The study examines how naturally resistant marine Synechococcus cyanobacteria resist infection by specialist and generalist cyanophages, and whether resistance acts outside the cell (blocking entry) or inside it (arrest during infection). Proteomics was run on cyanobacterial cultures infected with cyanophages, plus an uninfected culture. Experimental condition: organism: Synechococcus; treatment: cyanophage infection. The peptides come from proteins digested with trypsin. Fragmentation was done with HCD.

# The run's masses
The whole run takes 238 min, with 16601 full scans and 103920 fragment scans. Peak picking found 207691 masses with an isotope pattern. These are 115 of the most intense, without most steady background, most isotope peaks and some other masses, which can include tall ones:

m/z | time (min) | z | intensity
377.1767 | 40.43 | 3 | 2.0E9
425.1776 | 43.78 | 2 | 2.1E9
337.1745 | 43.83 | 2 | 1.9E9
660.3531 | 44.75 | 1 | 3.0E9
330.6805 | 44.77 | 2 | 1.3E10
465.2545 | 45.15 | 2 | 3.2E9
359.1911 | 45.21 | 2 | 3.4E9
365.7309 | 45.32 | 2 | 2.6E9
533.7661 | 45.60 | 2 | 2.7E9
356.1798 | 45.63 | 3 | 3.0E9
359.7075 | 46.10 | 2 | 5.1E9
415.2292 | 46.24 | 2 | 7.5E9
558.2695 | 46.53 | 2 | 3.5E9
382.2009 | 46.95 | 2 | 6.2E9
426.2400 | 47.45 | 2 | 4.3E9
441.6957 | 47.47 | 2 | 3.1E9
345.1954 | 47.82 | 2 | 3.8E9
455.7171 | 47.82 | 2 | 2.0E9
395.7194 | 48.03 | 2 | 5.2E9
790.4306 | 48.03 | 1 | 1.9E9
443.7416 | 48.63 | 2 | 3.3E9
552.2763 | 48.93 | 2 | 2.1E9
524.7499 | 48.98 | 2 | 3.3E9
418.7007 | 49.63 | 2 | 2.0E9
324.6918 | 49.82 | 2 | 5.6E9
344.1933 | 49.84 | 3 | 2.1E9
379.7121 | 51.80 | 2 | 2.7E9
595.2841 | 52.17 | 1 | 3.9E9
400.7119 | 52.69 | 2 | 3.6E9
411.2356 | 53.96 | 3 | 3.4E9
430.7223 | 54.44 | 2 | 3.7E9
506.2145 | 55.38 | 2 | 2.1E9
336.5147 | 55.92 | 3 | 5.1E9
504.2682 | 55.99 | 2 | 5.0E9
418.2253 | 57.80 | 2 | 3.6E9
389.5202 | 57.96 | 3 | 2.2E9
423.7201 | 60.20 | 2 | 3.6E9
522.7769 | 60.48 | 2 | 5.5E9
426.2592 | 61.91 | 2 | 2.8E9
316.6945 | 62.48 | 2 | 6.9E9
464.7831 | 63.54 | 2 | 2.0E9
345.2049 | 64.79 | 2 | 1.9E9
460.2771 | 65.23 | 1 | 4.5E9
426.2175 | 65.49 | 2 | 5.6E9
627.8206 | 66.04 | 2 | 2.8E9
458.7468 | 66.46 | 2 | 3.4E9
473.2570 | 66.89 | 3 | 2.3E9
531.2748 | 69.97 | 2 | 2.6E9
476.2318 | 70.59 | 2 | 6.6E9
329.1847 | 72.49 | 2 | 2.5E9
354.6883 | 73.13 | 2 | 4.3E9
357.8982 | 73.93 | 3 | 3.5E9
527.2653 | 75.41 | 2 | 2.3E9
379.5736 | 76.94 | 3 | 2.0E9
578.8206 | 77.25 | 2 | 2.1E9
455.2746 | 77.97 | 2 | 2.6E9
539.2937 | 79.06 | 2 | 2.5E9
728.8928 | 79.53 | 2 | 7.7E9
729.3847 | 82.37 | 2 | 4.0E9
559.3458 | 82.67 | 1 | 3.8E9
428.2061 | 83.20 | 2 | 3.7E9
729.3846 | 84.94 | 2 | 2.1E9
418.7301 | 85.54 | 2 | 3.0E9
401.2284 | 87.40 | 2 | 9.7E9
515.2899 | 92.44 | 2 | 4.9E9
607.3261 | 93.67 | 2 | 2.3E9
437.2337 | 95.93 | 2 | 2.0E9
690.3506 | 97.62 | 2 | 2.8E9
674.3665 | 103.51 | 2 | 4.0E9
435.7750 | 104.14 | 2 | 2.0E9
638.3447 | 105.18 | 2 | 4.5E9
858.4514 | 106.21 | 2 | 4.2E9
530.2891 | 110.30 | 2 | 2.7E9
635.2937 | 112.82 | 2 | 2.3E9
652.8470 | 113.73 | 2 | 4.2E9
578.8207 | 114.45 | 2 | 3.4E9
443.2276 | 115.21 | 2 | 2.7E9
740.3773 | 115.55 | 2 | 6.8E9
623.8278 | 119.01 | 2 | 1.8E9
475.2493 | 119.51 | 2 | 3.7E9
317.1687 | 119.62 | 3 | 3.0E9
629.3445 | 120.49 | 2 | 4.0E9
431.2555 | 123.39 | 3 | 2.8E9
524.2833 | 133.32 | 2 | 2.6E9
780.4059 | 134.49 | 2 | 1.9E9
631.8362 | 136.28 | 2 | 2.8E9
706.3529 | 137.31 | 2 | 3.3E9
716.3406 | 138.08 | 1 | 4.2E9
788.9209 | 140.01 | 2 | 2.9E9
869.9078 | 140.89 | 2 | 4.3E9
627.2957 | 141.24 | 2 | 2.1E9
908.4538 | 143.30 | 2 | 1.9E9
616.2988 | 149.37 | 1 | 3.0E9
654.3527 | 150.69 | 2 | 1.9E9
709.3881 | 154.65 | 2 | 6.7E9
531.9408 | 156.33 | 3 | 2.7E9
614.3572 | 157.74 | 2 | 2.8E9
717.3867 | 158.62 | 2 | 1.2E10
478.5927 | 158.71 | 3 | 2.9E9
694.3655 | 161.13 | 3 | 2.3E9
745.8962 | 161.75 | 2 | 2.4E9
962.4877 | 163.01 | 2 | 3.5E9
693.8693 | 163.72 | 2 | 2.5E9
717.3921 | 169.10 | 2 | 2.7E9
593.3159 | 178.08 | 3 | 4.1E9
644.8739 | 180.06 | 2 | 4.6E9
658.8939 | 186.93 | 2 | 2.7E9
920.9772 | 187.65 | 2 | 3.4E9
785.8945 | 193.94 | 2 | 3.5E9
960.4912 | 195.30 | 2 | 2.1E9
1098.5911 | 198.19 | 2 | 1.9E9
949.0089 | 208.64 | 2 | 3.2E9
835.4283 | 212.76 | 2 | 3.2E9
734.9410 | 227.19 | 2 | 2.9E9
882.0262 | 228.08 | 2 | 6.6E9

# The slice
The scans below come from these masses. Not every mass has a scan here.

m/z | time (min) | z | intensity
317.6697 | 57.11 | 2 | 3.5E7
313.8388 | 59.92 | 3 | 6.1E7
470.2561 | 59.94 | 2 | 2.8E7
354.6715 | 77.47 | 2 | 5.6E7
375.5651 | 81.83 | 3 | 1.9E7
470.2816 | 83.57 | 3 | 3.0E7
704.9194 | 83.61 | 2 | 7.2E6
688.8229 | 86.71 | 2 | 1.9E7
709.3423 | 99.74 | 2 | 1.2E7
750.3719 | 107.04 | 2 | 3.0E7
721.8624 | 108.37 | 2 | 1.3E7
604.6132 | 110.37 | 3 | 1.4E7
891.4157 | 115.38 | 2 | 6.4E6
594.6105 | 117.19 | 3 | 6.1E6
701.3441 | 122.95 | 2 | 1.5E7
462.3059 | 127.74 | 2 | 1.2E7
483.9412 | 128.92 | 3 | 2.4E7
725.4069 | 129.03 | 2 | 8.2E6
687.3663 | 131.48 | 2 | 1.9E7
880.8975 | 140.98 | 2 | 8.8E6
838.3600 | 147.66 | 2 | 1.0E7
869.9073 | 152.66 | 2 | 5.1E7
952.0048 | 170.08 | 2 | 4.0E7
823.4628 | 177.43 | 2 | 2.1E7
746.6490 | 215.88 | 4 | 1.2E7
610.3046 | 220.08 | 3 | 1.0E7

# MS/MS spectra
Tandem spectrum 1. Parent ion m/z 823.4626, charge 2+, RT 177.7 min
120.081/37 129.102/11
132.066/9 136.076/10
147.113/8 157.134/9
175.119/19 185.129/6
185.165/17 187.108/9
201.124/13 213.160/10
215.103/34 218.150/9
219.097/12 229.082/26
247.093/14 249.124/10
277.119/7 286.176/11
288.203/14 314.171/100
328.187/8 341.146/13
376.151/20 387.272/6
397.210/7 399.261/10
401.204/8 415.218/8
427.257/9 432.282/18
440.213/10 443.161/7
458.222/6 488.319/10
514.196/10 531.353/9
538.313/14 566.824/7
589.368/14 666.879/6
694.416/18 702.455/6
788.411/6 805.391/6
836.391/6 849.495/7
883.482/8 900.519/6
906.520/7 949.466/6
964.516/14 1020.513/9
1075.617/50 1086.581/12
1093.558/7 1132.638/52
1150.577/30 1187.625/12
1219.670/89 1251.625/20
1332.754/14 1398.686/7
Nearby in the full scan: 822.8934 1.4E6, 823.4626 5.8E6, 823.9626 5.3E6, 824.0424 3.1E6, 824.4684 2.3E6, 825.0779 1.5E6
Ranking:
1. VDVISGPGNIYVTLAK	0.99
Ion assignments:
120.081/37[?] 129.102/11[y1-H2O]
132.066/9[?] 136.076/10[imm(Y)]
147.113/8[y1] 157.134/9[internal LA-CO]
175.119/19[?] 185.129/6[internal LA]
185.165/17[internal VI-CO] 187.108/9[a2]
201.124/13[y2-NH3] 213.160/10[internal VI]
215.103/34[b2] 218.150/9[y2]
219.097/12[?] 229.082/26[?]
247.093/14[?] 249.124/10[?]
277.119/7[?] 286.176/11[a3]
288.203/14[?] 314.171/100[b3]
328.187/8[internal DVI] 341.146/13[?]
376.151/20[?] 387.272/6[?]
397.210/7[?] 399.261/10[a4]
401.204/8[?] 415.218/8[internal DVIS]
427.257/9[b4] 432.282/18[y4]
440.213/10[?] 443.161/7[?]
458.222/6[?] 488.319/10[?]
514.196/10[?] 531.353/9[y5]
538.313/14[y10^2] 566.824/7[y11^2]
589.368/14[?] 666.879/6[y13^2]
694.416/18[y6] 702.455/6[?]
788.411/6[?] 805.391/6[?]
836.391/6[?] 849.495/7[?]
883.482/8[?] 900.519/6[?]
906.520/7[?] 949.466/6[?]
964.516/14[?] 1020.513/9[?]
1075.617/50[y10] 1086.581/12[?]
1093.558/7[?] 1132.638/52[y11]
1150.577/30[?] 1187.625/12[?]
1219.670/89[y12] 1251.625/20[?]
1332.754/14[y13] 1398.686/7[?]

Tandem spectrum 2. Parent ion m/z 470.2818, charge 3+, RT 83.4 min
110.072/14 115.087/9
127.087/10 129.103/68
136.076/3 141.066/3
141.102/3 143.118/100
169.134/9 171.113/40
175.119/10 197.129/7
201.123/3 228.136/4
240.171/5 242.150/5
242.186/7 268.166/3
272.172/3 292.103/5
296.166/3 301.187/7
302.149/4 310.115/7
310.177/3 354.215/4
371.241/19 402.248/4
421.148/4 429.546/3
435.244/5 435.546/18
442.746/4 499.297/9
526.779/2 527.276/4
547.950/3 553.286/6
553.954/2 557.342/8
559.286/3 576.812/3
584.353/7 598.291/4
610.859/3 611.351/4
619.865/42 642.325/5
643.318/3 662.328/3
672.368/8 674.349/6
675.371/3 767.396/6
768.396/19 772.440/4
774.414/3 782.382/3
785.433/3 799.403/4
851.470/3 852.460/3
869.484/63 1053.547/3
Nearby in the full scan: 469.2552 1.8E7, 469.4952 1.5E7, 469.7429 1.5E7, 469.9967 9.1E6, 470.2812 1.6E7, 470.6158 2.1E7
Ranking:
1. AVAGLKPSQSVPVR	0.99
Ion assignments:
110.072/14[?] 115.087/9[?]
127.087/10[?] 129.103/68[?]
136.076/3[?] 141.066/3[?]
141.102/3[?] 143.118/100[a2]
169.134/9[internal VP-CO] 171.113/40[b2]
175.119/10[y1] 197.129/7[internal VP]
201.123/3[?] 228.136/4[internal VAG]
240.171/5[?] 242.150/5[b3]
242.186/7[internal LK] 268.166/3[?]
272.172/3[?] 292.103/5[?]
296.166/3[?] 301.187/7[?]
302.149/4[?] 310.115/7[?]
310.177/3[?] 354.215/4[y3-NH3]
371.241/19[y3] 402.248/4[?]
421.148/4[?] 429.546/3[?]
435.244/5[y8^2] 435.546/18[?]
442.746/4[?] 499.297/9[y9^2]
526.779/2[?] 527.276/4[?]
547.950/3[?] 553.286/6[?]
553.954/2[?] 557.342/8[y5]
559.286/3[?] 576.812/3[?]
584.353/7[?] 598.291/4[?]
610.859/3[y12-H2O^2] 611.351/4[y12-NH3^2]
619.865/42[y12^2] 642.325/5[?]
643.318/3[?] 662.328/3[?]
672.368/8[?] 674.349/6[?]
675.371/3[?] 767.396/6[?]
768.396/19[?] 772.440/4[?]
774.414/3[?] 782.382/3[?]
785.433/3[?] 799.403/4[?]
851.470/3[y8-H2O] 852.460/3[y8-NH3]
869.484/63[y8] 1053.547/3[?]

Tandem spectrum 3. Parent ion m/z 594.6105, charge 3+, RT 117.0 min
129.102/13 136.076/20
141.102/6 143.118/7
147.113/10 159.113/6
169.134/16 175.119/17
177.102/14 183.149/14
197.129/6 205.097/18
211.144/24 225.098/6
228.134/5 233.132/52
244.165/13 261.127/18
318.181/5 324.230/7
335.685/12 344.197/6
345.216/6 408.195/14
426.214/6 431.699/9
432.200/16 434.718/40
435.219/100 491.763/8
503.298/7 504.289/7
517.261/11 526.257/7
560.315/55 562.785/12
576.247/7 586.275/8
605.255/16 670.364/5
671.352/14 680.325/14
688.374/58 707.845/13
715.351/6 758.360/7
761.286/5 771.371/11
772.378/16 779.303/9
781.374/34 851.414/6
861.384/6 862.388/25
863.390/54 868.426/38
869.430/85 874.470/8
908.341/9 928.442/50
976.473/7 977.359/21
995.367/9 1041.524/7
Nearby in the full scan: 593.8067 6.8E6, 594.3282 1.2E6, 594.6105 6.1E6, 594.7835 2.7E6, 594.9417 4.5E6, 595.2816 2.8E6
Ranking: unknown

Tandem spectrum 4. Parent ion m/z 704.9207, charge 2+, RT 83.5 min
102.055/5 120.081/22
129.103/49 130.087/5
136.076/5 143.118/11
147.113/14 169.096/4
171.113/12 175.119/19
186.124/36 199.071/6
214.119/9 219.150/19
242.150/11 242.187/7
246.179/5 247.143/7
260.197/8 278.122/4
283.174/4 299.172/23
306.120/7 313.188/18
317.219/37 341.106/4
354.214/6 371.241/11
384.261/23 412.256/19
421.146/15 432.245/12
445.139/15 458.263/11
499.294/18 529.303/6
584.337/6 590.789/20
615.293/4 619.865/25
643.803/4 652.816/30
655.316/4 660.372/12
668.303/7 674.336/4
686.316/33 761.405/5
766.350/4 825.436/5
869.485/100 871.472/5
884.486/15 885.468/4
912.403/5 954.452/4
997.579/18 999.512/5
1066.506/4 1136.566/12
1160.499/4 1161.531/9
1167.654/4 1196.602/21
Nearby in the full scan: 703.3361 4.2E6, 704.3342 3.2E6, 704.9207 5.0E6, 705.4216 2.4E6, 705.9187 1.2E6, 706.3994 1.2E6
The same neutral mass as scan 2, at another charge and at about the same time. Shared peaks include that scan's b2, b3, y1, y3, y8, y9^2 and y12^2.
Ranking:
1. AVAGLKPSQSVPVR	0.99
Ion assignments:
102.055/5[?] 120.081/22[?]
129.103/49[?] 130.087/5[?]
136.076/5[?] 143.118/11[a2]
147.113/14[?] 169.096/4[?]
171.113/12[b2] 175.119/19[y1]
186.124/36[?] 199.071/6[?]
214.119/9[?] 219.150/19[?]
242.150/11[b3] 242.187/7[?]
246.179/5[?] 247.143/7[?]
260.197/8[?] 278.122/4[?]
283.174/4[?] 299.172/23[b4]
306.120/7[?] 313.188/18[internal KPS]
317.219/37[?] 341.106/4[?]
354.214/6[y3-NH3] 371.241/11[y3]
384.261/23[a5] 412.256/19[b5]
421.146/15[?] 432.245/12[?]
445.139/15[?] 458.263/11[?]
499.294/18[y9^2] 529.303/6[?]
584.337/6[?] 590.789/20[?]
615.293/4[?] 619.865/25[y12^2]
643.803/4[?] 652.816/30[?]
655.316/4[?] 660.372/12[?]
668.303/7[?] 674.336/4[?]
686.316/33[?] 761.405/5[?]
766.350/4[?] 825.436/5[?]
869.485/100[y8] 871.472/5[?]
884.486/15[?] 885.468/4[?]
912.403/5[?] 954.452/4[?]
997.579/18[y9] 999.512/5[?]
1066.506/4[?] 1136.566/12[?]
1160.499/4[?] 1161.531/9[?]
1167.654/4[?] 1196.602/21[?]

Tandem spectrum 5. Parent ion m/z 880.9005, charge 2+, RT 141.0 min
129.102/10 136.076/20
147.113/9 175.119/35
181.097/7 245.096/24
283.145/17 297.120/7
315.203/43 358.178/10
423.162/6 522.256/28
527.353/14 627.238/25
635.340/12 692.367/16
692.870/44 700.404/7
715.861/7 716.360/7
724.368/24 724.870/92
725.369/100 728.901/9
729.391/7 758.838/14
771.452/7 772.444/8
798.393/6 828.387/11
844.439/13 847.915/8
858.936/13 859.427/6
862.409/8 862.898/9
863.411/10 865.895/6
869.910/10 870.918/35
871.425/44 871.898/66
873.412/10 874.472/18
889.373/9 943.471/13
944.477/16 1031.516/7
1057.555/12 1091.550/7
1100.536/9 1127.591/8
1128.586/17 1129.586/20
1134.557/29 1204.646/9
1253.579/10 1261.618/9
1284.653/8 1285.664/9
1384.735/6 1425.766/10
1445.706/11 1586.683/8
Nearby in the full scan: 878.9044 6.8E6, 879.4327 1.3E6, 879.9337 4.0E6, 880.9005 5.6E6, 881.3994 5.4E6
Ranking: unassigned

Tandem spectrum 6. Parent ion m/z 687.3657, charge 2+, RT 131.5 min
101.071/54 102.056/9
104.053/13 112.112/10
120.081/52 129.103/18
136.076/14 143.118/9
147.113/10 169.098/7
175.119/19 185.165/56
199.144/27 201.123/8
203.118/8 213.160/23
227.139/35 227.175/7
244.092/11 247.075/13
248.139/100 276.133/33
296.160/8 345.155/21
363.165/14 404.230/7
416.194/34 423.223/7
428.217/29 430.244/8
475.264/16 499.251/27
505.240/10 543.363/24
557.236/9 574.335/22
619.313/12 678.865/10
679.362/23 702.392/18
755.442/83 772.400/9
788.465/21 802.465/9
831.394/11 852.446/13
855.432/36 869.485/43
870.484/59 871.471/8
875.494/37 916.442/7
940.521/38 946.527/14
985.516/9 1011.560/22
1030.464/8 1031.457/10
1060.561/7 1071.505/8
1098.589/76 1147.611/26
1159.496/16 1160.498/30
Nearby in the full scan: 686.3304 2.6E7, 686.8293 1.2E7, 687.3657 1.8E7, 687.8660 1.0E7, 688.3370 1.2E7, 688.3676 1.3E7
Ranking:
1. [Carbamidomethyl]-AFSAANPDAALIR	0.60
Ion assignments:
101.071/54[a1] 102.056/9[?]
104.053/13[?] 112.112/10[?]
120.081/52[imm(F)] 129.103/18[?]
136.076/14[?] 143.118/9[?]
147.113/10[?] 169.098/7[?]
175.119/19[y1] 185.165/56[?]
199.144/27[?] 201.123/8[?]
203.118/8[?] 213.160/23[?]
227.139/35[?] 227.175/7[internal LI]
244.092/11[?] 247.075/13[?]
248.139/100[a2] 276.133/33[b2]
296.160/8[?] 345.155/21[b3-H2O]
363.165/14[b3] 404.230/7[?]
416.194/34[b4-H2O] 423.223/7[?]
428.217/29[?] 430.244/8[?]
475.264/16[?] 499.251/27[?]
505.240/10[b5] 543.363/24[y5]
557.236/9[?] 574.335/22[?]
619.313/12[?] 678.865/10[?]
679.362/23[?] 702.392/18[?]
755.442/83[y7] 772.400/9[?]
788.465/21[?] 802.465/9[?]
831.394/11[?] 852.446/13[?]
855.432/36[?] 869.485/43[y8]
870.484/59[?] 871.471/8[?]
875.494/37[?] 916.442/7[?]
940.521/38[y9] 946.527/14[?]
985.516/9[?] 1011.560/22[y10]
1030.464/8[?] 1031.457/10[?]
1060.561/7[?] 1071.505/8[?]
1098.589/76[y11] 1147.611/26[?]
1159.496/16[?] 1160.498/30[?]

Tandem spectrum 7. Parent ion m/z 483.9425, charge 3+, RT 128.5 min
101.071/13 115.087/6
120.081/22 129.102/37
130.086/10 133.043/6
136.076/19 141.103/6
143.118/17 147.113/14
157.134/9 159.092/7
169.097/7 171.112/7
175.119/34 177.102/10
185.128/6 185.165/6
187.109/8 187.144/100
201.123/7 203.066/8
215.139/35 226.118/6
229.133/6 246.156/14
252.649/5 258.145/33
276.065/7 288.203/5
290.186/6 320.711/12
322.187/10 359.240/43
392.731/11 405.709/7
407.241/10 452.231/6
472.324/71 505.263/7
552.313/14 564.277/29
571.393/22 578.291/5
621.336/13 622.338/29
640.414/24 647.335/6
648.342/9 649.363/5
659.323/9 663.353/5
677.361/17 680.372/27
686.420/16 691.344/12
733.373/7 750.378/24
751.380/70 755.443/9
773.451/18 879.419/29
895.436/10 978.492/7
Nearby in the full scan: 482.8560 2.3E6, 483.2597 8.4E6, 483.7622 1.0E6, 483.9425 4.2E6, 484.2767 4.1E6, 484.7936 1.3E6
Ranking:
1. KYGSAGISDVLIAR	0.99
Ion assignments:
101.071/13[?] 115.087/6[?]
120.081/22[?] 129.102/37[?]
130.086/10[?] 133.043/6[?]
136.076/19[imm(Y)] 141.103/6[?]
143.118/17[?] 147.113/14[?]
157.134/9[?] 159.092/7[?]
169.097/7[?] 171.112/7[?]
175.119/34[y1] 177.102/10[?]
185.128/6[?] 185.165/6[?]
187.109/8[?] 187.144/100[?]
201.123/7[?] 203.066/8[?]
215.139/35[?] 226.118/6[?]
229.133/6[y2-NH3] 246.156/14[y2]
252.649/5[?] 258.145/33[internal GIS]
276.065/7[?] 288.203/5[?]
290.186/6[?] 320.711/12[?]
322.187/10[?] 359.240/43[y3]
392.731/11[?] 405.709/7[?]
407.241/10[?] 452.231/6[?]
472.324/71[y4] 505.263/7[?]
552.313/14[?] 564.277/29[b6]
571.393/22[y5] 578.291/5[?]
621.336/13[?] 622.338/29[?]
640.414/24[?] 647.335/6[?]
648.342/9[?] 649.363/5[a7]
659.323/9[?] 663.353/5[?]
677.361/17[b7] 680.372/27[?]
686.420/16[y6] 691.344/12[?]
733.373/7[?] 750.378/24[?]
751.380/70[?] 755.443/9[y7-H2O]
773.451/18[y7] 879.419/29[b9]
895.436/10[?] 978.492/7[b10]

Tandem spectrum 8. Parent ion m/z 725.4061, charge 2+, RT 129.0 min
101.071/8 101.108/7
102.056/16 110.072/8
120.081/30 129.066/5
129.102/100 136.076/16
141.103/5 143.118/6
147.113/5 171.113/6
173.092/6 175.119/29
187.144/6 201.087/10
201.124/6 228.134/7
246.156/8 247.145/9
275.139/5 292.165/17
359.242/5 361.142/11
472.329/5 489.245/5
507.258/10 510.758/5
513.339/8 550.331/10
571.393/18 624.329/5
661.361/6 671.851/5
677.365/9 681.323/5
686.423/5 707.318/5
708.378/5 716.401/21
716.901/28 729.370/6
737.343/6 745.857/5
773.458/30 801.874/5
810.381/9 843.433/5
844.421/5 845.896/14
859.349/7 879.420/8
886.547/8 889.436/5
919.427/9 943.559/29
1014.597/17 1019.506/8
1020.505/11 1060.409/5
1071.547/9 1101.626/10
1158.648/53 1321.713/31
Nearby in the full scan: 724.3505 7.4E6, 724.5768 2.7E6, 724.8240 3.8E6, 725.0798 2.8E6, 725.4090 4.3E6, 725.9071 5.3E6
The same neutral mass as scan 7, at another charge and at about the same time. Shared peaks include that scan's b9, y1, y2, y3, y4, y5, y6 and y7.
Ranking:
1. KYGSAGISDVLIAR	0.99
Ion assignments:
101.071/8[internal AG-CO] 101.108/7[a1]
102.056/16[?] 110.072/8[?]
120.081/30[?] 129.066/5[internal AG]
129.102/100[?] 136.076/16[imm(Y)]
141.103/5[?] 143.118/6[internal GI-CO]
147.113/5[?] 171.113/6[internal GI]
173.092/6[?] 175.119/29[y1]
187.144/6[?] 201.087/10[?]
201.124/6[internal IS] 228.134/7[?]
246.156/8[y2] 247.145/9[?]
275.139/5[b2-NH3] 292.165/17[b2]
359.242/5[y3] 361.142/11[?]
472.329/5[y4] 489.245/5[b5-H2O]
507.258/10[b5] 510.758/5[?]
513.339/8[?] 550.331/10[?]
571.393/18[y5] 624.329/5[?]
661.361/6[y13^2] 671.851/5[?]
677.365/9[b7] 681.323/5[?]
686.423/5[y6] 707.318/5[?]
708.378/5[?] 716.401/21[parent-H2O^2]
716.901/28[parent-NH3^2] 729.370/6[?]
737.343/6[?] 745.857/5[?]
773.458/30[y7] 801.874/5[?]
810.381/9[?] 843.433/5[?]
844.421/5[?] 845.896/14[?]
859.349/7[?] 879.420/8[b9]
886.547/8[y8] 889.436/5[?]
919.427/9[?] 943.559/29[y9]
1014.597/17[y10] 1019.506/8[?]
1020.505/11[?] 1060.409/5[?]
1071.547/9[?] 1101.626/10[y11]
1158.648/53[y12] 1321.713/31[y13]

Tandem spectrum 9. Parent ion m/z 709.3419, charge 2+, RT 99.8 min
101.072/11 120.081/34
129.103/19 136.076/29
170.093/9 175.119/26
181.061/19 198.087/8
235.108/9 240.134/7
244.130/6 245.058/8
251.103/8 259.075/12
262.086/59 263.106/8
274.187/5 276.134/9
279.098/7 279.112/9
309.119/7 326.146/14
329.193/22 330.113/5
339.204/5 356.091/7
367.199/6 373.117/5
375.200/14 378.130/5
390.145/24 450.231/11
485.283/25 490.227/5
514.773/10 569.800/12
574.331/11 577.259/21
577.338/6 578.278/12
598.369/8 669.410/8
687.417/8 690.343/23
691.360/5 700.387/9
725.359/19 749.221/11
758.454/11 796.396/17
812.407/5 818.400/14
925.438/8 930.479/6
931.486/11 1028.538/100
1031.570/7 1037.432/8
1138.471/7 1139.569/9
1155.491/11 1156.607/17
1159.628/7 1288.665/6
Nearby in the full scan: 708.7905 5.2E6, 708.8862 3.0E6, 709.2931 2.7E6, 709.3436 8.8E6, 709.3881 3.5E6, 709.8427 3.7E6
Ranking:
1. NM[Oxidation]QPLQLSDAER	0.99
Ion assignments:
101.072/11[imm(Q)] 120.081/34[?]
129.103/19[?] 136.076/29[?]
170.093/9[?] 175.119/26[y1]
181.061/19[?] 198.087/8[b2-CH4SO]
235.108/9[?] 240.134/7[?]
244.130/6[?] 245.058/8[b2-NH3]
251.103/8[?] 259.075/12[?]
262.086/59[b2] 263.106/8[?]
274.187/5[?] 276.134/9[?]
279.098/7[?] 279.112/9[?]
309.119/7[?] 326.146/14[b3-CH4SO]
329.193/22[?] 330.113/5[?]
339.204/5[internal QPL] 356.091/7[?]
367.199/6[?] 373.117/5[b3-NH3]
375.200/14[y3] 378.130/5[?]
390.145/24[b3] 450.231/11[?]
485.283/25[?] 490.227/5[y4]
514.773/10[y9^2] 569.800/12[y10-H2O^2]
574.331/11[?] 577.259/21[y5]
577.338/6[?] 578.278/12[?]
598.369/8[?] 669.410/8[?]
687.417/8[?] 690.343/23[y6]
691.360/5[?] 700.387/9[?]
725.359/19[?] 749.221/11[?]
758.454/11[?] 796.396/17[?]
812.407/5[?] 818.400/14[y7]
925.438/8[?] 930.479/6[?]
931.486/11[y8] 1028.538/100[y9]
1031.570/7[?] 1037.432/8[?]
1138.471/7[?] 1139.569/9[y10-NH3]
1155.491/11[?] 1156.607/17[y10]
1159.628/7[?] 1288.665/6[?]
Probable co-eluting peptide: KEQC[Carbamidomethyl]LALGTQLR, 2+, precursor 708.89. Ions: 574.331 -> y5 | 687.417 -> y6 | 758.454 -> y7 | 1031.570 -> y9 | 1159.628 -> y10 | 1288.665 -> y11

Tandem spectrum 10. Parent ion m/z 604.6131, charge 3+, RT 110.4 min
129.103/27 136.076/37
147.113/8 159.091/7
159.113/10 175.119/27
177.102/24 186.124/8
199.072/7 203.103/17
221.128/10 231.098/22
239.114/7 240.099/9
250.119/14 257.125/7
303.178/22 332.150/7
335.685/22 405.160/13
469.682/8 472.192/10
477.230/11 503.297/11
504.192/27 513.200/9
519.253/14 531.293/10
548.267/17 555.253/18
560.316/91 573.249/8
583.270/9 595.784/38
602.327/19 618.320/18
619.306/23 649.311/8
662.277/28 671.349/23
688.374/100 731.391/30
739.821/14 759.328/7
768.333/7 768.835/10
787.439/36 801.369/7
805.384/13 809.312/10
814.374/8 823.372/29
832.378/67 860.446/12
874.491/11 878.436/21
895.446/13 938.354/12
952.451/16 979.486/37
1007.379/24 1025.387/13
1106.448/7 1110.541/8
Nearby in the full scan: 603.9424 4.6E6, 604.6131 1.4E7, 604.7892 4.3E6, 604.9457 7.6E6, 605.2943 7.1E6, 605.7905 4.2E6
Ranking:
1. [Carbamidomethyl]-FPSASDM[Oxidation]ESVQGSIQR	0.40
2. FPSASD[Carbamidomethyl]M[Oxidation]ESVQGSIQR	0.15
Ion assignments (first sequence):
129.103/27[?] 136.076/37[?]
147.113/8[?] 159.091/7[?]
159.113/10[?] 175.119/27[y1]
177.102/24[a1] 186.124/8[?]
199.072/7[?] 203.103/17[?]
221.128/10[?] 231.098/22[?]
239.114/7[?] 240.099/9[?]
250.119/14[?] 257.125/7[?]
303.178/22[y2] 332.150/7[?]
335.685/22[y6-H2O^2] 405.160/13[?]
469.682/8[?] 472.192/10[?]
477.230/11[?] 503.297/11[y4]
504.192/27[?] 513.200/9[?]
519.253/14[?] 531.293/10[?]
548.267/17[?] 555.253/18[?]
560.316/91[y5] 573.249/8[?]
583.270/9[?] 595.784/38[?]
602.327/19[?] 618.320/18[?]
619.306/23[?] 649.311/8[?]
662.277/28[b6] 671.349/23[y6-NH3]
688.374/100[y6] 731.391/30[?]
739.821/14[?] 759.328/7[?]
768.333/7[?] 768.835/10[?]
787.439/36[y7] 801.369/7[?]
805.384/13[?] 809.312/10[b7]
814.374/8[?] 823.372/29[?]
832.378/67[?] 860.446/12[?]
874.491/11[?] 878.436/21[?]
895.446/13[?] 938.354/12[b8]
952.451/16[?] 979.486/37[?]
1007.379/24[b9-H2O] 1025.387/13[b9]
1106.448/7[b10-H2O] 1110.541/8[?]

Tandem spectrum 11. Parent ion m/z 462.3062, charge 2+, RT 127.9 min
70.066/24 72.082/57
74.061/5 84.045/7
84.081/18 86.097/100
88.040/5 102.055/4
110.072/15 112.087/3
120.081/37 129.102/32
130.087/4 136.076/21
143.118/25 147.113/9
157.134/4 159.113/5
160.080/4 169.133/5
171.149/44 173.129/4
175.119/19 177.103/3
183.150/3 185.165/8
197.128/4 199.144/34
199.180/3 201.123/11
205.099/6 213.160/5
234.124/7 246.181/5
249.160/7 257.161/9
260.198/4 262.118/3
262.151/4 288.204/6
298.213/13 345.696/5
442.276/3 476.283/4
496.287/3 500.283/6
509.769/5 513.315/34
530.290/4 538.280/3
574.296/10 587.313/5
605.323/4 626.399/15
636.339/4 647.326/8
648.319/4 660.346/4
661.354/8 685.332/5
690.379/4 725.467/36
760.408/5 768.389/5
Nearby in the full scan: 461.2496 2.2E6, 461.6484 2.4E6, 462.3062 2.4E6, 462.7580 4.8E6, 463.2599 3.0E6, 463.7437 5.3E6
Ranking:
1. VVVLPLQR	0.90
Ion assignments:
70.066/24[imm(P)] 72.082/57[imm(V)]
74.061/5[?] 84.045/7[imm(Q-NH3)]
84.081/18[?] 86.097/100[imm(L/I)]
88.040/5[?] 102.055/4[?]
110.072/15[?] 112.087/3[imm(R-NH3)]
120.081/37[?] 129.102/32[?]
130.087/4[?] 136.076/21[?]
143.118/25[?] 147.113/9[?]
157.134/4[?] 159.113/5[?]
160.080/4[?] 169.133/5[?]
171.149/44[a2] 173.129/4[?]
175.119/19[y1] 177.103/3[?]
183.150/3[?] 185.165/8[internal VL-CO]
197.128/4[?] 199.144/34[b2]
199.180/3[?] 201.123/11[?]
205.099/6[?] 213.160/5[internal VL]
234.124/7[?] 246.181/5[?]
249.160/7[?] 257.161/9[y4^2]
260.198/4[?] 262.118/3[?]
262.151/4[?] 288.204/6[?]
298.213/13[b3] 345.696/5[?]
442.276/3[?] 476.283/4[?]
496.287/3[y4-NH3] 500.283/6[?]
509.769/5[?] 513.315/34[y4]
530.290/4[?] 538.280/3[?]
574.296/10[?] 587.313/5[?]
605.323/4[?] 626.399/15[y5]
636.339/4[?] 647.326/8[?]
648.319/4[?] 660.346/4[?]
661.354/8[?] 685.332/5[?]
690.379/4[?] 725.467/36[y6]
760.408/5[?] 768.389/5[?]

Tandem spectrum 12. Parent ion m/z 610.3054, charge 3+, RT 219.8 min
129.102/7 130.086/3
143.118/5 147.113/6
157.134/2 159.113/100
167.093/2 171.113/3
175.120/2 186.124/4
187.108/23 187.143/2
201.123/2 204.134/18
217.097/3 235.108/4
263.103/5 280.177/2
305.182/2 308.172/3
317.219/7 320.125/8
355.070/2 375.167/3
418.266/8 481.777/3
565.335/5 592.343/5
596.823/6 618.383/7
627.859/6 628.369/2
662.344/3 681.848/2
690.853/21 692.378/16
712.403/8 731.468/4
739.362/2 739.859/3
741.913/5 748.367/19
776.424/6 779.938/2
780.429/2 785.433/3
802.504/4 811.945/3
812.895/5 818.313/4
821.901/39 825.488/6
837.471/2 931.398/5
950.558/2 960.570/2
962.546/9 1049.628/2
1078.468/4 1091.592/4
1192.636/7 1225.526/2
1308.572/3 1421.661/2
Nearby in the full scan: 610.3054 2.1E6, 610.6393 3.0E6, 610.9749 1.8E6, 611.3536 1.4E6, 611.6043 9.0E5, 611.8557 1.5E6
Ranking:
1. SVFDGMTEHLFFTLGK	0.99
Ion assignments:
129.102/7[y1-H2O] 130.086/3[y1-NH3]
143.118/5[internal LG-CO] 147.113/6[y1]
157.134/2[?] 159.113/100[y3^2]
167.093/2[?] 171.113/3[internal LG]
175.120/2[?] 186.124/4[y2-H2O]
187.108/23[b2] 187.143/2[?]
201.123/2[y4-NH3^2] 204.134/18[y2]
217.097/3[?] 235.108/4[internal FD-CO]
263.103/5[internal FD] 280.177/2[?]
305.182/2[?] 308.172/3[?]
317.219/7[y3] 320.125/8[internal FDG]
355.070/2[?] 375.167/3[?]
418.266/8[y4] 481.777/3[y8^2]
565.335/5[y5] 592.343/5[?]
596.823/6[y10^2] 618.383/7[?]
627.859/6[?] 628.369/2[?]
662.344/3[y11^2] 681.848/2[y12-H2O^2]
690.853/21[y12^2] 692.378/16[?]
712.403/8[y6] 731.468/4[?]
739.362/2[y13-H2O^2] 739.859/3[y13-NH3^2]
741.913/5[?] 748.367/19[y13^2]
776.424/6[?] 779.938/2[?]
780.429/2[?] 785.433/3[?]
802.504/4[?] 811.945/3[?]
812.895/5[y14-H2O^2] 818.313/4[?]
821.901/39[y14^2] 825.488/6[y7]
837.471/2[?] 931.398/5[?]
950.558/2[?] 960.570/2[?]
962.546/9[y8] 1049.628/2[?]
1078.468/4[?] 1091.592/4[y9]
1192.636/7[y10] 1225.526/2[?]
1308.572/3[?] 1421.661/2[?]

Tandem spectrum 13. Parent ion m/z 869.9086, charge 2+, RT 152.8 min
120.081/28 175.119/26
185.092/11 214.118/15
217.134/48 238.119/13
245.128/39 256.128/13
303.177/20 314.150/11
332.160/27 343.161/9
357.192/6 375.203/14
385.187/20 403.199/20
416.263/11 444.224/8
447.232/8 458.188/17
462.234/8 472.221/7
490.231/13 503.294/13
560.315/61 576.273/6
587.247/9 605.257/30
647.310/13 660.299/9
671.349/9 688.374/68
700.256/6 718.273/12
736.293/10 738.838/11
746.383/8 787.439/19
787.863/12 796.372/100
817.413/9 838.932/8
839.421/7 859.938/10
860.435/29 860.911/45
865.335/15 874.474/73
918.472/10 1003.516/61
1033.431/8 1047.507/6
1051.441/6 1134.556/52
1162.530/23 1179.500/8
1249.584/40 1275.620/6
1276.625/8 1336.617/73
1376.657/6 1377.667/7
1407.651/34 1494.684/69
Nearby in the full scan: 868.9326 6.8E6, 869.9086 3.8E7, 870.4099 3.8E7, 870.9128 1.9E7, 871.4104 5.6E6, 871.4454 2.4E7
Ranking:
1. FPSASDMESVQGSIQR	0.99
Ion assignments:
120.081/28[imm(F)] 175.119/26[y1]
185.092/11[internal PS] 214.118/15[?]
217.134/48[a2] 238.119/13[internal PSA-H2O]
245.128/39[b2] 256.128/13[internal PSA]
303.177/20[y2] 314.150/11[b3-H2O]
332.160/27[b3] 343.161/9[internal PSAS]
357.192/6[?] 375.203/14[a4]
385.187/20[b4-H2O] 403.199/20[b4]
416.263/11[y3] 444.224/8[?]
447.232/8[?] 458.188/17[internal PSASD]
462.234/8[a5] 472.221/7[b5-H2O]
490.231/13[b5] 503.294/13[y4]
560.315/61[y5] 576.273/6[?]
587.247/9[b6-H2O] 605.257/30[b6]
647.310/13[?] 660.299/9[y12-NH3^2]
671.349/9[y6-NH3] 688.374/68[y6]
700.256/6[?] 718.273/12[?]
736.293/10[b7] 738.838/11[y14-H2O^2]
746.383/8[?] 787.439/19[y7]
787.863/12[y15-NH3^2] 796.372/100[y15^2]
817.413/9[?] 838.932/8[?]
839.421/7[?] 859.938/10[?]
860.435/29[?] 860.911/45[?]
865.335/15[b8] 874.474/73[y8]
918.472/10[?] 1003.516/61[y9]
1033.431/8[b10-H2O] 1047.507/6[?]
1051.441/6[b10] 1134.556/52[y10]
1162.530/23[?] 1179.500/8[b11]
1249.584/40[y11] 1275.620/6[?]
1276.625/8[?] 1336.617/73[y12]
1376.657/6[?] 1377.667/7[?]
1407.651/34[y13] 1494.684/69[y14]

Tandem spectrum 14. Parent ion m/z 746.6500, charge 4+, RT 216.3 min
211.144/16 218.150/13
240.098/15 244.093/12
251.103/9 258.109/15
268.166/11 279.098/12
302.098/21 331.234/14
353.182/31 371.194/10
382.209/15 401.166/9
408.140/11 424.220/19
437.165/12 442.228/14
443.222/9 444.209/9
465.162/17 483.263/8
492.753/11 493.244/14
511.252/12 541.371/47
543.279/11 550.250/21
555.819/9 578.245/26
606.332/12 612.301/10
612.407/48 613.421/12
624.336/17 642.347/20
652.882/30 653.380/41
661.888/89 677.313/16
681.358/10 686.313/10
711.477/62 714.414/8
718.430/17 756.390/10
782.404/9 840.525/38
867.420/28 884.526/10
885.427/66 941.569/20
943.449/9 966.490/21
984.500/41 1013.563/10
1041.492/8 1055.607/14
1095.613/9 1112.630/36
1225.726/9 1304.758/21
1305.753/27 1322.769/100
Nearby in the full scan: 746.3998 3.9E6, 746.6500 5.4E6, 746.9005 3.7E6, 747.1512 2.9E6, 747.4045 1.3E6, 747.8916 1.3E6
Ranking: unknown

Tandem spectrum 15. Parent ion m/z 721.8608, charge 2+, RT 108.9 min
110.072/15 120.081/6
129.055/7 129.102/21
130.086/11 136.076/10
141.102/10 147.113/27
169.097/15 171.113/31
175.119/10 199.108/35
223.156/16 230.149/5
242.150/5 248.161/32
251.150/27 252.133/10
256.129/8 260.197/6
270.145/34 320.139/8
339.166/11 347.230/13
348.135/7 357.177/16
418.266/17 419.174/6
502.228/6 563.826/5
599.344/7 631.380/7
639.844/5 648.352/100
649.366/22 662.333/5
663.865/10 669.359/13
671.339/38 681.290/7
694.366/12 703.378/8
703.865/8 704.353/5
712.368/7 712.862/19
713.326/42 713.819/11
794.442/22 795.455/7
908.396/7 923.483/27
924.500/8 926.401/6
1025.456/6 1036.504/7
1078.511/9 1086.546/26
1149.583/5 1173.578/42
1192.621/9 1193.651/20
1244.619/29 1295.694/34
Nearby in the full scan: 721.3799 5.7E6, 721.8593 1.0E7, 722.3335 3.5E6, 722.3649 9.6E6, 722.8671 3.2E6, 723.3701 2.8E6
Ranking:
1. TPASYEYNVAVTK	0.99
Ion assignments:
110.072/15[?] 120.081/6[?]
129.055/7[?] 129.102/21[y1-H2O]
130.086/11[y1-NH3] 136.076/10[imm(Y)]
141.102/10[internal PA-CO] 147.113/27[y1]
169.097/15[internal PA] 171.113/31[a2]
175.119/10[?] 199.108/35[b2]
223.156/16[?] 230.149/5[y2-H2O]
242.150/5[a3] 248.161/32[y2]
251.150/27[?] 252.133/10[b3-H2O]
256.129/8[internal PAS] 260.197/6[?]
270.145/34[b3] 320.139/8[?]
339.166/11[b4-H2O] 347.230/13[y3]
348.135/7[?] 357.177/16[b4]
418.266/17[y4] 419.174/6[?]
502.228/6[b5-H2O] 563.826/5[?]
599.344/7[?] 631.380/7[y6]
639.844/5[?] 648.352/100[?]
649.366/22[?] 662.333/5[y12-H2O^2]
663.865/10[?] 669.359/13[?]
671.339/38[y12^2] 681.290/7[?]
694.366/12[?] 703.378/8[?]
703.865/8[?] 704.353/5[?]
712.368/7[?] 712.862/19[parent-H2O^2]
713.326/42[?] 713.819/11[?]
794.442/22[y7] 795.455/7[?]
908.396/7[?] 923.483/27[y8]
924.500/8[?] 926.401/6[?]
1025.456/6[b9] 1036.504/7[?]
1078.511/9[?] 1086.546/26[y9]
1149.583/5[?] 1173.578/42[y10]
1192.621/9[?] 1193.651/20[?]
1244.619/29[y11] 1295.694/34[?]

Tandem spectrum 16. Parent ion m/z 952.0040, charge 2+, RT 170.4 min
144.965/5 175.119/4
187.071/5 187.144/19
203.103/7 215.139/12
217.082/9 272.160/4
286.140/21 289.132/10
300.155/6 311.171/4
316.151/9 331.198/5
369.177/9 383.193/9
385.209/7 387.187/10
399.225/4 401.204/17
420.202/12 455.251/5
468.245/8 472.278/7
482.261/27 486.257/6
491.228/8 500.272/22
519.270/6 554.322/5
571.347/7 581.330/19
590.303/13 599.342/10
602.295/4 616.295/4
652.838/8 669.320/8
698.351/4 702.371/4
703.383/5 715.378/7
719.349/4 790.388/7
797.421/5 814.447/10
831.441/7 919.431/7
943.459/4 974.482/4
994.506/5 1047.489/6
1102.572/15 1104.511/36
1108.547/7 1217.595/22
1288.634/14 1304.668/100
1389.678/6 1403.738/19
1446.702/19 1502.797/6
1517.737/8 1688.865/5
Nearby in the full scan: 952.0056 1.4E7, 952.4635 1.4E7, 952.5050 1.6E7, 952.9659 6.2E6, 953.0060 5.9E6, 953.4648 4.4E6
Ranking:
1. TIGEVVPVNYGALVC[Carbamidomethyl]KPS	0.99
Ion assignments:
144.965/5[?] 175.119/4[?]
187.071/5[internal GE] 187.144/19[a2]
203.103/7[y2] 215.139/12[b2]
217.082/9[?] 272.160/4[b3]
286.140/21[internal GEV] 289.132/10[internal C[Carbamidomethyl]K]
300.155/6[internal IGE] 311.171/4[internal PVN]
316.151/9[?] 331.198/5[y3]
369.177/9[?] 383.193/9[b4-H2O]
385.209/7[internal GEVV] 387.187/10[?]
399.225/4[internal IGEV] 401.204/17[b4]
420.202/12[?] 455.251/5[?]
468.245/8[?] 472.278/7[a5]
482.261/27[b5-H2O] 486.257/6[?]
491.228/8[y4] 500.272/22[b5]
519.270/6[?] 554.322/5[?]
571.347/7[a6] 581.330/19[b6-H2O]
590.303/13[y5] 599.342/10[b6]
602.295/4[internal PVNYGA] 616.295/4[?]
652.838/8[y12^2] 669.320/8[?]
698.351/4[?] 702.371/4[y13^2]
703.383/5[y6] 715.378/7[?]
719.349/4[?] 790.388/7[?]
797.421/5[?] 814.447/10[?]
831.441/7[y8] 919.431/7[?]
943.459/4[?] 974.482/4[?]
994.506/5[y9] 1047.489/6[?]
1102.572/15[?] 1104.511/36[?]
1108.547/7[y10] 1217.595/22[?]
1288.634/14[?] 1304.668/100[y12]
1389.678/6[?] 1403.738/19[y13]
1446.702/19[?] 1502.797/6[y14]
1517.737/8[?] 1688.865/5[y16]
Probable co-eluting peptide: SEVAAGTALGQEAEAVMNR, 2+, precursor 952.46. Ions: 175.119 -> y1 | 217.082 -> b2 | 316.151 -> b3 | 387.187 -> b4 | 420.202 -> y3 | 519.270 -> y4 | 616.295 -> b7 | 719.349 -> y6 | 790.388 -> y7 | 919.431 -> y8 | 1047.489 -> y9 | 1104.511 -> y10 | 1217.595 -> y11 | 1288.634 -> y12 | 1389.678 -> y13 | 1446.702 -> y14 | 1517.737 -> y15

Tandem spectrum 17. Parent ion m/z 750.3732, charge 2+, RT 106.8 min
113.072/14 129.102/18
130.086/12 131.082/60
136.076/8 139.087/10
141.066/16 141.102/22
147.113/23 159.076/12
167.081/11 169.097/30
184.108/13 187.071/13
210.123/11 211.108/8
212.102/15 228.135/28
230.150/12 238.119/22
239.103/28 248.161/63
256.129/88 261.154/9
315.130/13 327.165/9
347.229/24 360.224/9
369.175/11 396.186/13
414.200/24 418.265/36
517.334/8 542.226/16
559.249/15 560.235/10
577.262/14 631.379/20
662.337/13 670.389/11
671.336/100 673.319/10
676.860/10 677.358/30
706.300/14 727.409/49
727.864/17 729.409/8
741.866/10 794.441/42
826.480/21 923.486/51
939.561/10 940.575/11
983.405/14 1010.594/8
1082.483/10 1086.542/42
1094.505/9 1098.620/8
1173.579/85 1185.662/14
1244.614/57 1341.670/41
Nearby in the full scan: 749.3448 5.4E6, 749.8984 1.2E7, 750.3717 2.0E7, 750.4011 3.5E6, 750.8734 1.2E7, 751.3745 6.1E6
Relative to scan 15, this peptide measures about 57.02 Da heavier. The peaks in common include scan 15's y4, y6, y7, y8, y9, y10, y11 and y12^2. Shifted by that mass: that scan's b2 to 256.129, b3 to 327.165, b4 to 414.200, b9 to 1082.483.
Ranking:
1. [Carbamidomethyl]-TPASYEYNVAVTK	0.85
Ion assignments:
113.072/14[?] 129.102/18[y1-H2O]
130.086/12[y1-NH3] 131.082/60[a1]
136.076/8[imm(Y)] 139.087/10[?]
141.066/16[?] 141.102/22[internal PA-CO]
147.113/23[y1] 159.076/12[b1]
167.081/11[?] 169.097/30[internal PA]
184.108/13[?] 187.071/13[?]
210.123/11[?] 211.108/8[?]
212.102/15[?] 228.135/28[a2]
230.150/12[y2-H2O] 238.119/22[b2-H2O]
239.103/28[?] 248.161/63[y2]
256.129/88[b2] 261.154/9[?]
315.130/13[?] 327.165/9[b3]
347.229/24[y3] 360.224/9[?]
369.175/11[?] 396.186/13[b4-H2O]
414.200/24[b4] 418.265/36[y4]
517.334/8[y5] 542.226/16[?]
559.249/15[b5-H2O] 560.235/10[?]
577.262/14[b5] 631.379/20[y6]
662.337/13[y12-H2O^2] 670.389/11[?]
671.336/100[y12^2] 673.319/10[?]
676.860/10[?] 677.358/30[?]
706.300/14[b6] 727.409/49[?]
727.864/17[?] 729.409/8[?]
741.866/10[parent-NH3^2] 794.441/42[y7]
826.480/21[?] 923.486/51[y8]
939.561/10[?] 940.575/11[?]
983.405/14[b8] 1010.594/8[?]
1082.483/10[b9] 1086.542/42[y9]
1094.505/9[?] 1098.620/8[?]
1173.579/85[y10] 1185.662/14[?]
1244.614/57[y11] 1341.670/41[y12]

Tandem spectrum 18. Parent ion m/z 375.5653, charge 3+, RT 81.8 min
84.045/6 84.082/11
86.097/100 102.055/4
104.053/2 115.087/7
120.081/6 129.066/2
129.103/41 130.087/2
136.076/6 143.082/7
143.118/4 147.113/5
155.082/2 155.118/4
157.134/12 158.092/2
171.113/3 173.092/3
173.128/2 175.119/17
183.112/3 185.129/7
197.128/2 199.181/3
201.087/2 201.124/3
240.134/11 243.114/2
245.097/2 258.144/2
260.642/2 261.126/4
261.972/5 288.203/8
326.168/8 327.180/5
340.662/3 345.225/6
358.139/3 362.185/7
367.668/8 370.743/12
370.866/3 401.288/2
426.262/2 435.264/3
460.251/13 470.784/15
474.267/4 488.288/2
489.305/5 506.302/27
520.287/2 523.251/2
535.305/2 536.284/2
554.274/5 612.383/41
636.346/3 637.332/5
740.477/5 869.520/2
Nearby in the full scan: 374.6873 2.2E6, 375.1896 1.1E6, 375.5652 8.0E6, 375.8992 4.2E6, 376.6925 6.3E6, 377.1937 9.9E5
Ranking:
1. IAAEKPNLLR	0.99
Ion assignments:
84.045/6[imm(E-H2O)] 84.082/11[imm(K-NH3)]
86.097/100[imm(L/I)] 102.055/4[imm(E)]
104.053/2[?] 115.087/7[internal AA-CO]
120.081/6[?] 129.066/2[?]
129.103/41[?] 130.087/2[?]
136.076/6[?] 143.082/7[internal AA]
143.118/4[?] 147.113/5[?]
155.082/2[?] 155.118/4[?]
157.134/12[a2] 158.092/2[y1-NH3]
171.113/3[?] 173.092/3[internal AE-CO]
173.128/2[?] 175.119/17[y1]
183.112/3[?] 185.129/7[b2]
197.128/2[?] 199.181/3[?]
201.087/2[internal AE] 201.124/3[?]
240.134/11[internal EK-H2O] 243.114/2[?]
245.097/2[?] 258.144/2[internal EK]
260.642/2[?] 261.126/4[?]
261.972/5[?] 288.203/8[y2]
326.168/8[?] 327.180/5[?]
340.662/3[?] 345.225/6[?]
358.139/3[?] 362.185/7[?]
367.668/8[?] 370.743/12[y6^2]
370.866/3[?] 401.288/2[y3]
426.262/2[y7-H2O^2] 435.264/3[y7^2]
460.251/13[?] 470.784/15[y8^2]
474.267/4[?] 488.288/2[?]
489.305/5[?] 506.302/27[y9^2]
520.287/2[?] 523.251/2[?]
535.305/2[?] 536.284/2[?]
554.274/5[?] 612.383/41[y5]
636.346/3[?] 637.332/5[?]
740.477/5[y6] 869.520/2[y7]

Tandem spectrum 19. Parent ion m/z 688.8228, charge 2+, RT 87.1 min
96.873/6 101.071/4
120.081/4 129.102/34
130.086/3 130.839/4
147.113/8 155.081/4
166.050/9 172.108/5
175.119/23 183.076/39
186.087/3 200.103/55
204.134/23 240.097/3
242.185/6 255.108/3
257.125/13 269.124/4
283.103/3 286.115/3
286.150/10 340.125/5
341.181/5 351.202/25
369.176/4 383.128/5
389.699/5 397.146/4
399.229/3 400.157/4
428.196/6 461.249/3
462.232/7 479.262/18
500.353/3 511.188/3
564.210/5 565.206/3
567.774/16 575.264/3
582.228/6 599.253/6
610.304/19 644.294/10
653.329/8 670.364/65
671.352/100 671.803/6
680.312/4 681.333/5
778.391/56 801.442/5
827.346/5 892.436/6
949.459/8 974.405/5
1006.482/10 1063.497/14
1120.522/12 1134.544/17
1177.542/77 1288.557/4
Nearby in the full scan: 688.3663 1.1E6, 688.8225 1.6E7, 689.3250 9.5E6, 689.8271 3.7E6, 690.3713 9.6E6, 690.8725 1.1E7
Ranking:
1. AQGGGGGNPAMQFGK	0.99
Ion assignments:
96.873/6[?] 101.071/4[imm(Q)]
120.081/4[imm(F)] 129.102/34[y1-H2O]
130.086/3[y1-NH3] 130.839/4[?]
147.113/8[y1] 155.081/4[?]
166.050/9[?] 172.108/5[a2]
175.119/23[?] 183.076/39[b2-NH3]
186.087/3[internal QG] 200.103/55[b2]
204.134/23[y2] 240.097/3[b3-NH3]
242.185/6[?] 255.108/3[?]
257.125/13[b3] 269.124/4[internal GNP]
283.103/3[?] 286.115/3[internal GGGN]
286.150/10[?] 340.125/5[?]
341.181/5[?] 351.202/25[y3]
369.176/4[?] 383.128/5[?]
389.699/5[y7^2] 397.146/4[?]
399.229/3[?] 400.157/4[?]
428.196/6[internal PAMQ] 461.249/3[y4-H2O]
462.232/7[y4-NH3] 479.262/18[y4]
500.353/3[?] 511.188/3[?]
564.210/5[?] 565.206/3[?]
567.774/16[?] 575.264/3[internal PAMQF]
582.228/6[b8-NH3] 599.253/6[b8]
610.304/19[y5] 644.294/10[?]
653.329/8[?] 670.364/65[?]
671.352/100[?] 671.803/6[?]
680.312/4[parent-NH3^2] 681.333/5[y6]
778.391/56[y7] 801.442/5[?]
827.346/5[?] 892.436/6[y8]
949.459/8[y9] 974.405/5[?]
1006.482/10[y10] 1063.497/14[y11]
1120.522/12[y12] 1134.544/17[?]
1177.542/77[y13] 1288.557/4[?]

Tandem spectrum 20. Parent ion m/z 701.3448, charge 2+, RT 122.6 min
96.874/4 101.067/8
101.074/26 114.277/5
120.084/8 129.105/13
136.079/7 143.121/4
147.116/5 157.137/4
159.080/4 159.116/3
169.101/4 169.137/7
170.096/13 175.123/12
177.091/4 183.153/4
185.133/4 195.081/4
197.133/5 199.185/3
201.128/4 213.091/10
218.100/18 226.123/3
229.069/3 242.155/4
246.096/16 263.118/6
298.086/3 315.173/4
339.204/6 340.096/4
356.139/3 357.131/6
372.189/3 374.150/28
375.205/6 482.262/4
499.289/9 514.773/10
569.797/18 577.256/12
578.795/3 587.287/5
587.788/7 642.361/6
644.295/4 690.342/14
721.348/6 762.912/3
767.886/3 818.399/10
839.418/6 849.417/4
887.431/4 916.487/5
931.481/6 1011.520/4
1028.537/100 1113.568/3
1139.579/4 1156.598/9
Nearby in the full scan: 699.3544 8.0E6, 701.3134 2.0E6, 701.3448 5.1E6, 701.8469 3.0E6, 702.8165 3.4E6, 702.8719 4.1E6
Against scan 9, this peptide measures about 15.99 Da lighter. Recurring here: that scan's y5, y6, y7, y8, y9, y9^2 and y10. Shifted by that mass: that scan's b3 to 374.150.
Ranking:
1. NMQPLQLSDAER	0.99
Ion assignments:
96.874/4[?] 101.067/8[?]
101.074/26[?] 114.277/5[?]
120.084/8[?] 129.105/13[?]
136.079/7[?] 143.121/4[?]
147.116/5[?] 157.137/4[?]
159.080/4[?] 159.116/3[?]
169.101/4[?] 169.137/7[?]
170.096/13[?] 175.123/12[?]
177.091/4[?] 183.153/4[?]
185.133/4[?] 195.081/4[?]
197.133/5[?] 199.185/3[?]
201.128/4[?] 213.091/10[?]
218.100/18[?] 226.123/3[?]
229.069/3[?] 242.155/4[?]
246.096/16[?] 263.118/6[?]
298.086/3[?] 315.173/4[?]
339.204/6[internal QPL] 340.096/4[?]
356.139/3[b3-H2O] 357.131/6[?]
372.189/3[?] 374.150/28[b3]
375.205/6[?] 482.262/4[?]
499.289/9[?] 514.773/10[y9^2]
569.797/18[y10-H2O^2] 577.256/12[y5]
578.795/3[y10^2] 587.287/5[?]
587.788/7[?] 642.361/6[?]
644.295/4[?] 690.342/14[y6]
721.348/6[?] 762.912/3[?]
767.886/3[?] 818.399/10[y7]
839.418/6[?] 849.417/4[?]
887.431/4[?] 916.487/5[?]
931.481/6[y8] 1011.520/4[y9-NH3]
1028.537/100[y9] 1113.568/3[?]
1139.579/4[y10-NH3] 1156.598/9[y10]

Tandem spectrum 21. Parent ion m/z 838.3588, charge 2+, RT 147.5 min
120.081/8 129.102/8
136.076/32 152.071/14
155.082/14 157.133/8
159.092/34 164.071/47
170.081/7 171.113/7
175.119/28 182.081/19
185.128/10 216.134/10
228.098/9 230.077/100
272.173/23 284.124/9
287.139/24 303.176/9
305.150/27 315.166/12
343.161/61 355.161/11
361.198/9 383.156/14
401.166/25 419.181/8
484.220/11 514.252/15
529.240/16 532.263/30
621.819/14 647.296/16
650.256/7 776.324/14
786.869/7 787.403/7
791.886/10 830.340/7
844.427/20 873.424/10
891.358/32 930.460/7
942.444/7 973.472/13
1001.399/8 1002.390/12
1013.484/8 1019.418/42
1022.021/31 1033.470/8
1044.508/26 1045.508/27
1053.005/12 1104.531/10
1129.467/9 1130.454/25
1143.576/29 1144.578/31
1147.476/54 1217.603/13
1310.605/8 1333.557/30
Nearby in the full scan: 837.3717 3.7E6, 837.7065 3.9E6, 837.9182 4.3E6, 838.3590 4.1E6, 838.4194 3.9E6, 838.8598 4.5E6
Ranking:
1. DNLWQQDEDGNWR	0.99
Ion assignments:
120.081/8[?] 129.102/8[?]
136.076/32[?] 152.071/14[?]
155.082/14[?] 157.133/8[?]
159.092/34[imm(W)] 164.071/47[?]
170.081/7[?] 171.113/7[?]
175.119/28[y1] 182.081/19[?]
185.128/10[?] 216.134/10[?]
228.098/9[?] 230.077/100[b2]
272.173/23[?] 284.124/9[?]
287.139/24[?] 303.176/9[?]
305.150/27[?] 315.166/12[a3]
343.161/61[b3] 355.161/11[?]
361.198/9[y2] 383.156/14[?]
401.166/25[?] 419.181/8[?]
484.220/11[?] 514.252/15[y4-H2O]
529.240/16[b4] 532.263/30[y4]
621.819/14[?] 647.296/16[y5]
650.256/7[?] 776.324/14[?]
786.869/7[?] 787.403/7[?]
791.886/10[?] 830.340/7[?]
844.427/20[?] 873.424/10[?]
891.358/32[y7] 930.460/7[?]
942.444/7[?] 973.472/13[?]
1001.399/8[y8-H2O] 1002.390/12[y8-NH3]
1013.484/8[?] 1019.418/42[y8]
1022.021/31[?] 1033.470/8[?]
1044.508/26[?] 1045.508/27[?]
1053.005/12[?] 1104.531/10[?]
1129.467/9[y9-H2O] 1130.454/25[y9-NH3]
1143.576/29[?] 1144.578/31[?]
1147.476/54[y9] 1217.603/13[?]
1310.605/8[?] 1333.557/30[y10]
Probable co-eluting peptide: DTTTIVAEGNEAAVGAR, 2+, precursor 837.92. Ions: 303.176 -> y3 | 787.403 -> y8 | 844.427 -> y9 | 973.472 -> y10 | 1044.508 -> y11 | 1143.576 -> y12

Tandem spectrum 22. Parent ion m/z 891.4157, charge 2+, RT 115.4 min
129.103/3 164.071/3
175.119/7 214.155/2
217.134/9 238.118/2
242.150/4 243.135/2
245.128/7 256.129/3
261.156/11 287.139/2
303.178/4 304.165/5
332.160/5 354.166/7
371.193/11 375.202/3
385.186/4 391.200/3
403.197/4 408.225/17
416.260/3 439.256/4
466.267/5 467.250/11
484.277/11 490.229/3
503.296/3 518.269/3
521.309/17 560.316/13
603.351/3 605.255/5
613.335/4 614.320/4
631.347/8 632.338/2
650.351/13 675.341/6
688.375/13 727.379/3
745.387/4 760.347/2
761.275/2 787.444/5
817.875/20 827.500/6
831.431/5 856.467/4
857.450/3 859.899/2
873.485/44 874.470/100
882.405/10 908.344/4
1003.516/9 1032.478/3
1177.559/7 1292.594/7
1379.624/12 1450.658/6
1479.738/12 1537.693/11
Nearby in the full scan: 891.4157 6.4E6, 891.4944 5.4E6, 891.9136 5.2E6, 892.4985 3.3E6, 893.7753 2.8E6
Ranking: unknown

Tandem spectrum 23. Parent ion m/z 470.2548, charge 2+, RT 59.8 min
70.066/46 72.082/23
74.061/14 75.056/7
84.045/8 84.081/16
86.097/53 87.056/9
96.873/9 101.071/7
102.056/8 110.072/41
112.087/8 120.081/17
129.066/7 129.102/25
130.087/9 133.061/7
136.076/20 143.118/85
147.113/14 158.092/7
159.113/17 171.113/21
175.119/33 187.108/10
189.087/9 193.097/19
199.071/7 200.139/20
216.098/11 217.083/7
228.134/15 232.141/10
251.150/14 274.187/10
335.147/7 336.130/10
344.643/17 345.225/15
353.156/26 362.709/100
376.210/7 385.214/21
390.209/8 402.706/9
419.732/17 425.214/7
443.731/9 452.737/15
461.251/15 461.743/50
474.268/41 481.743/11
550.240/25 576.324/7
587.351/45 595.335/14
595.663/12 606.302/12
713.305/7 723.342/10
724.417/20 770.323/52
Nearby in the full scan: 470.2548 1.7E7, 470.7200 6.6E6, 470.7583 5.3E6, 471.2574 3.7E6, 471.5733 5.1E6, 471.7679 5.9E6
Ranking:
1. TNHLEIGR	0.99
Ion assignments:
70.066/46[?] 72.082/23[?]
74.061/14[a1] 75.056/7[?]
84.045/8[imm(E-H2O)] 84.081/16[?]
86.097/53[imm(L/I)] 87.056/9[imm(N)]
96.873/9[?] 101.071/7[?]
102.056/8[imm(E)] 110.072/41[imm(H)]
112.087/8[imm(R-NH3)] 120.081/17[?]
129.066/7[?] 129.102/25[?]
130.087/9[?] 133.061/7[?]
136.076/20[?] 143.118/85[?]
147.113/14[?] 158.092/7[y1-NH3]
159.113/17[?] 171.113/21[?]
175.119/33[y1] 187.108/10[?]
189.087/9[?] 193.097/19[?]
199.071/7[b2-NH3] 200.139/20[?]
216.098/11[b2] 217.083/7[?]
228.134/15[?] 232.141/10[y2]
251.150/14[internal HL] 274.187/10[?]
335.147/7[b3-H2O] 336.130/10[b3-NH3]
344.643/17[?] 345.225/15[y3]
353.156/26[b3] 362.709/100[y6^2]
376.210/7[?] 385.214/21[?]
390.209/8[?] 402.706/9[?]
419.732/17[y7^2] 425.214/7[?]
443.731/9[?] 452.737/15[?]
461.251/15[parent-H2O^2] 461.743/50[parent-NH3^2]
474.268/41[y4] 481.743/11[?]
550.240/25[?] 576.324/7[?]
587.351/45[y5] 595.335/14[?]
595.663/12[?] 606.302/12[?]
713.305/7[?] 723.342/10[?]
724.417/20[y6] 770.323/52[?]
Probable co-eluting peptide: GIGYC[Carbamidomethyl]SQR, 2+, precursor 470.72. Ions: 171.113 -> b2 | 228.134 -> b3 | 390.209 -> y3 | 550.240 -> y4 | 713.305 -> y5 | 770.323 -> y6

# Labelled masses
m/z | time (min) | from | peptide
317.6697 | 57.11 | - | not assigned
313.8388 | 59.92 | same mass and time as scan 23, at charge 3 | TNHLEIGR
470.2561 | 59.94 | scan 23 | TNHLEIGR
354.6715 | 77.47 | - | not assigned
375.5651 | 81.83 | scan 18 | IAAEKPNLLR
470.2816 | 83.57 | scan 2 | AVAGLKPSQSVPVR
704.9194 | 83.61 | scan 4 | AVAGLKPSQSVPVR
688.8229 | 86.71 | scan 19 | AQGGGGGNPAMQFGK
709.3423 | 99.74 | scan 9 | NM[Oxidation]QPLQLSDAER
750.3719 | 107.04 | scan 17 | [Carbamidomethyl]-TPASYEYNVAVTK
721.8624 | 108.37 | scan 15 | TPASYEYNVAVTK
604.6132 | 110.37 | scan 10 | [Carbamidomethyl]-FPSASDM[Oxidation]ESVQGSIQR (only a guess)
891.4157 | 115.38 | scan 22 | not assigned
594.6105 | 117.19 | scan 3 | not assigned
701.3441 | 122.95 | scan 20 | NMQPLQLSDAER
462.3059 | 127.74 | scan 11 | VVVLPLQR
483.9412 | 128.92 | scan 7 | KYGSAGISDVLIAR
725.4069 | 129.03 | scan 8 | KYGSAGISDVLIAR
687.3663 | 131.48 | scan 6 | [Carbamidomethyl]-AFSAANPDAALIR (uncertain)
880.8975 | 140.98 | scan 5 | not assigned
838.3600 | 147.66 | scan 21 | DNLWQQDEDGNWR
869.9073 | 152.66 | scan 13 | FPSASDMESVQGSIQR
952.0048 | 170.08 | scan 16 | TIGEVVPVNYGALVC[Carbamidomethyl]KPS
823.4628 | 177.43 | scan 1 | VDVISGPGNIYVTLAK
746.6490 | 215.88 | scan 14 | not assigned
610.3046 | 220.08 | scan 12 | SVFDGMTEHLFFTLGK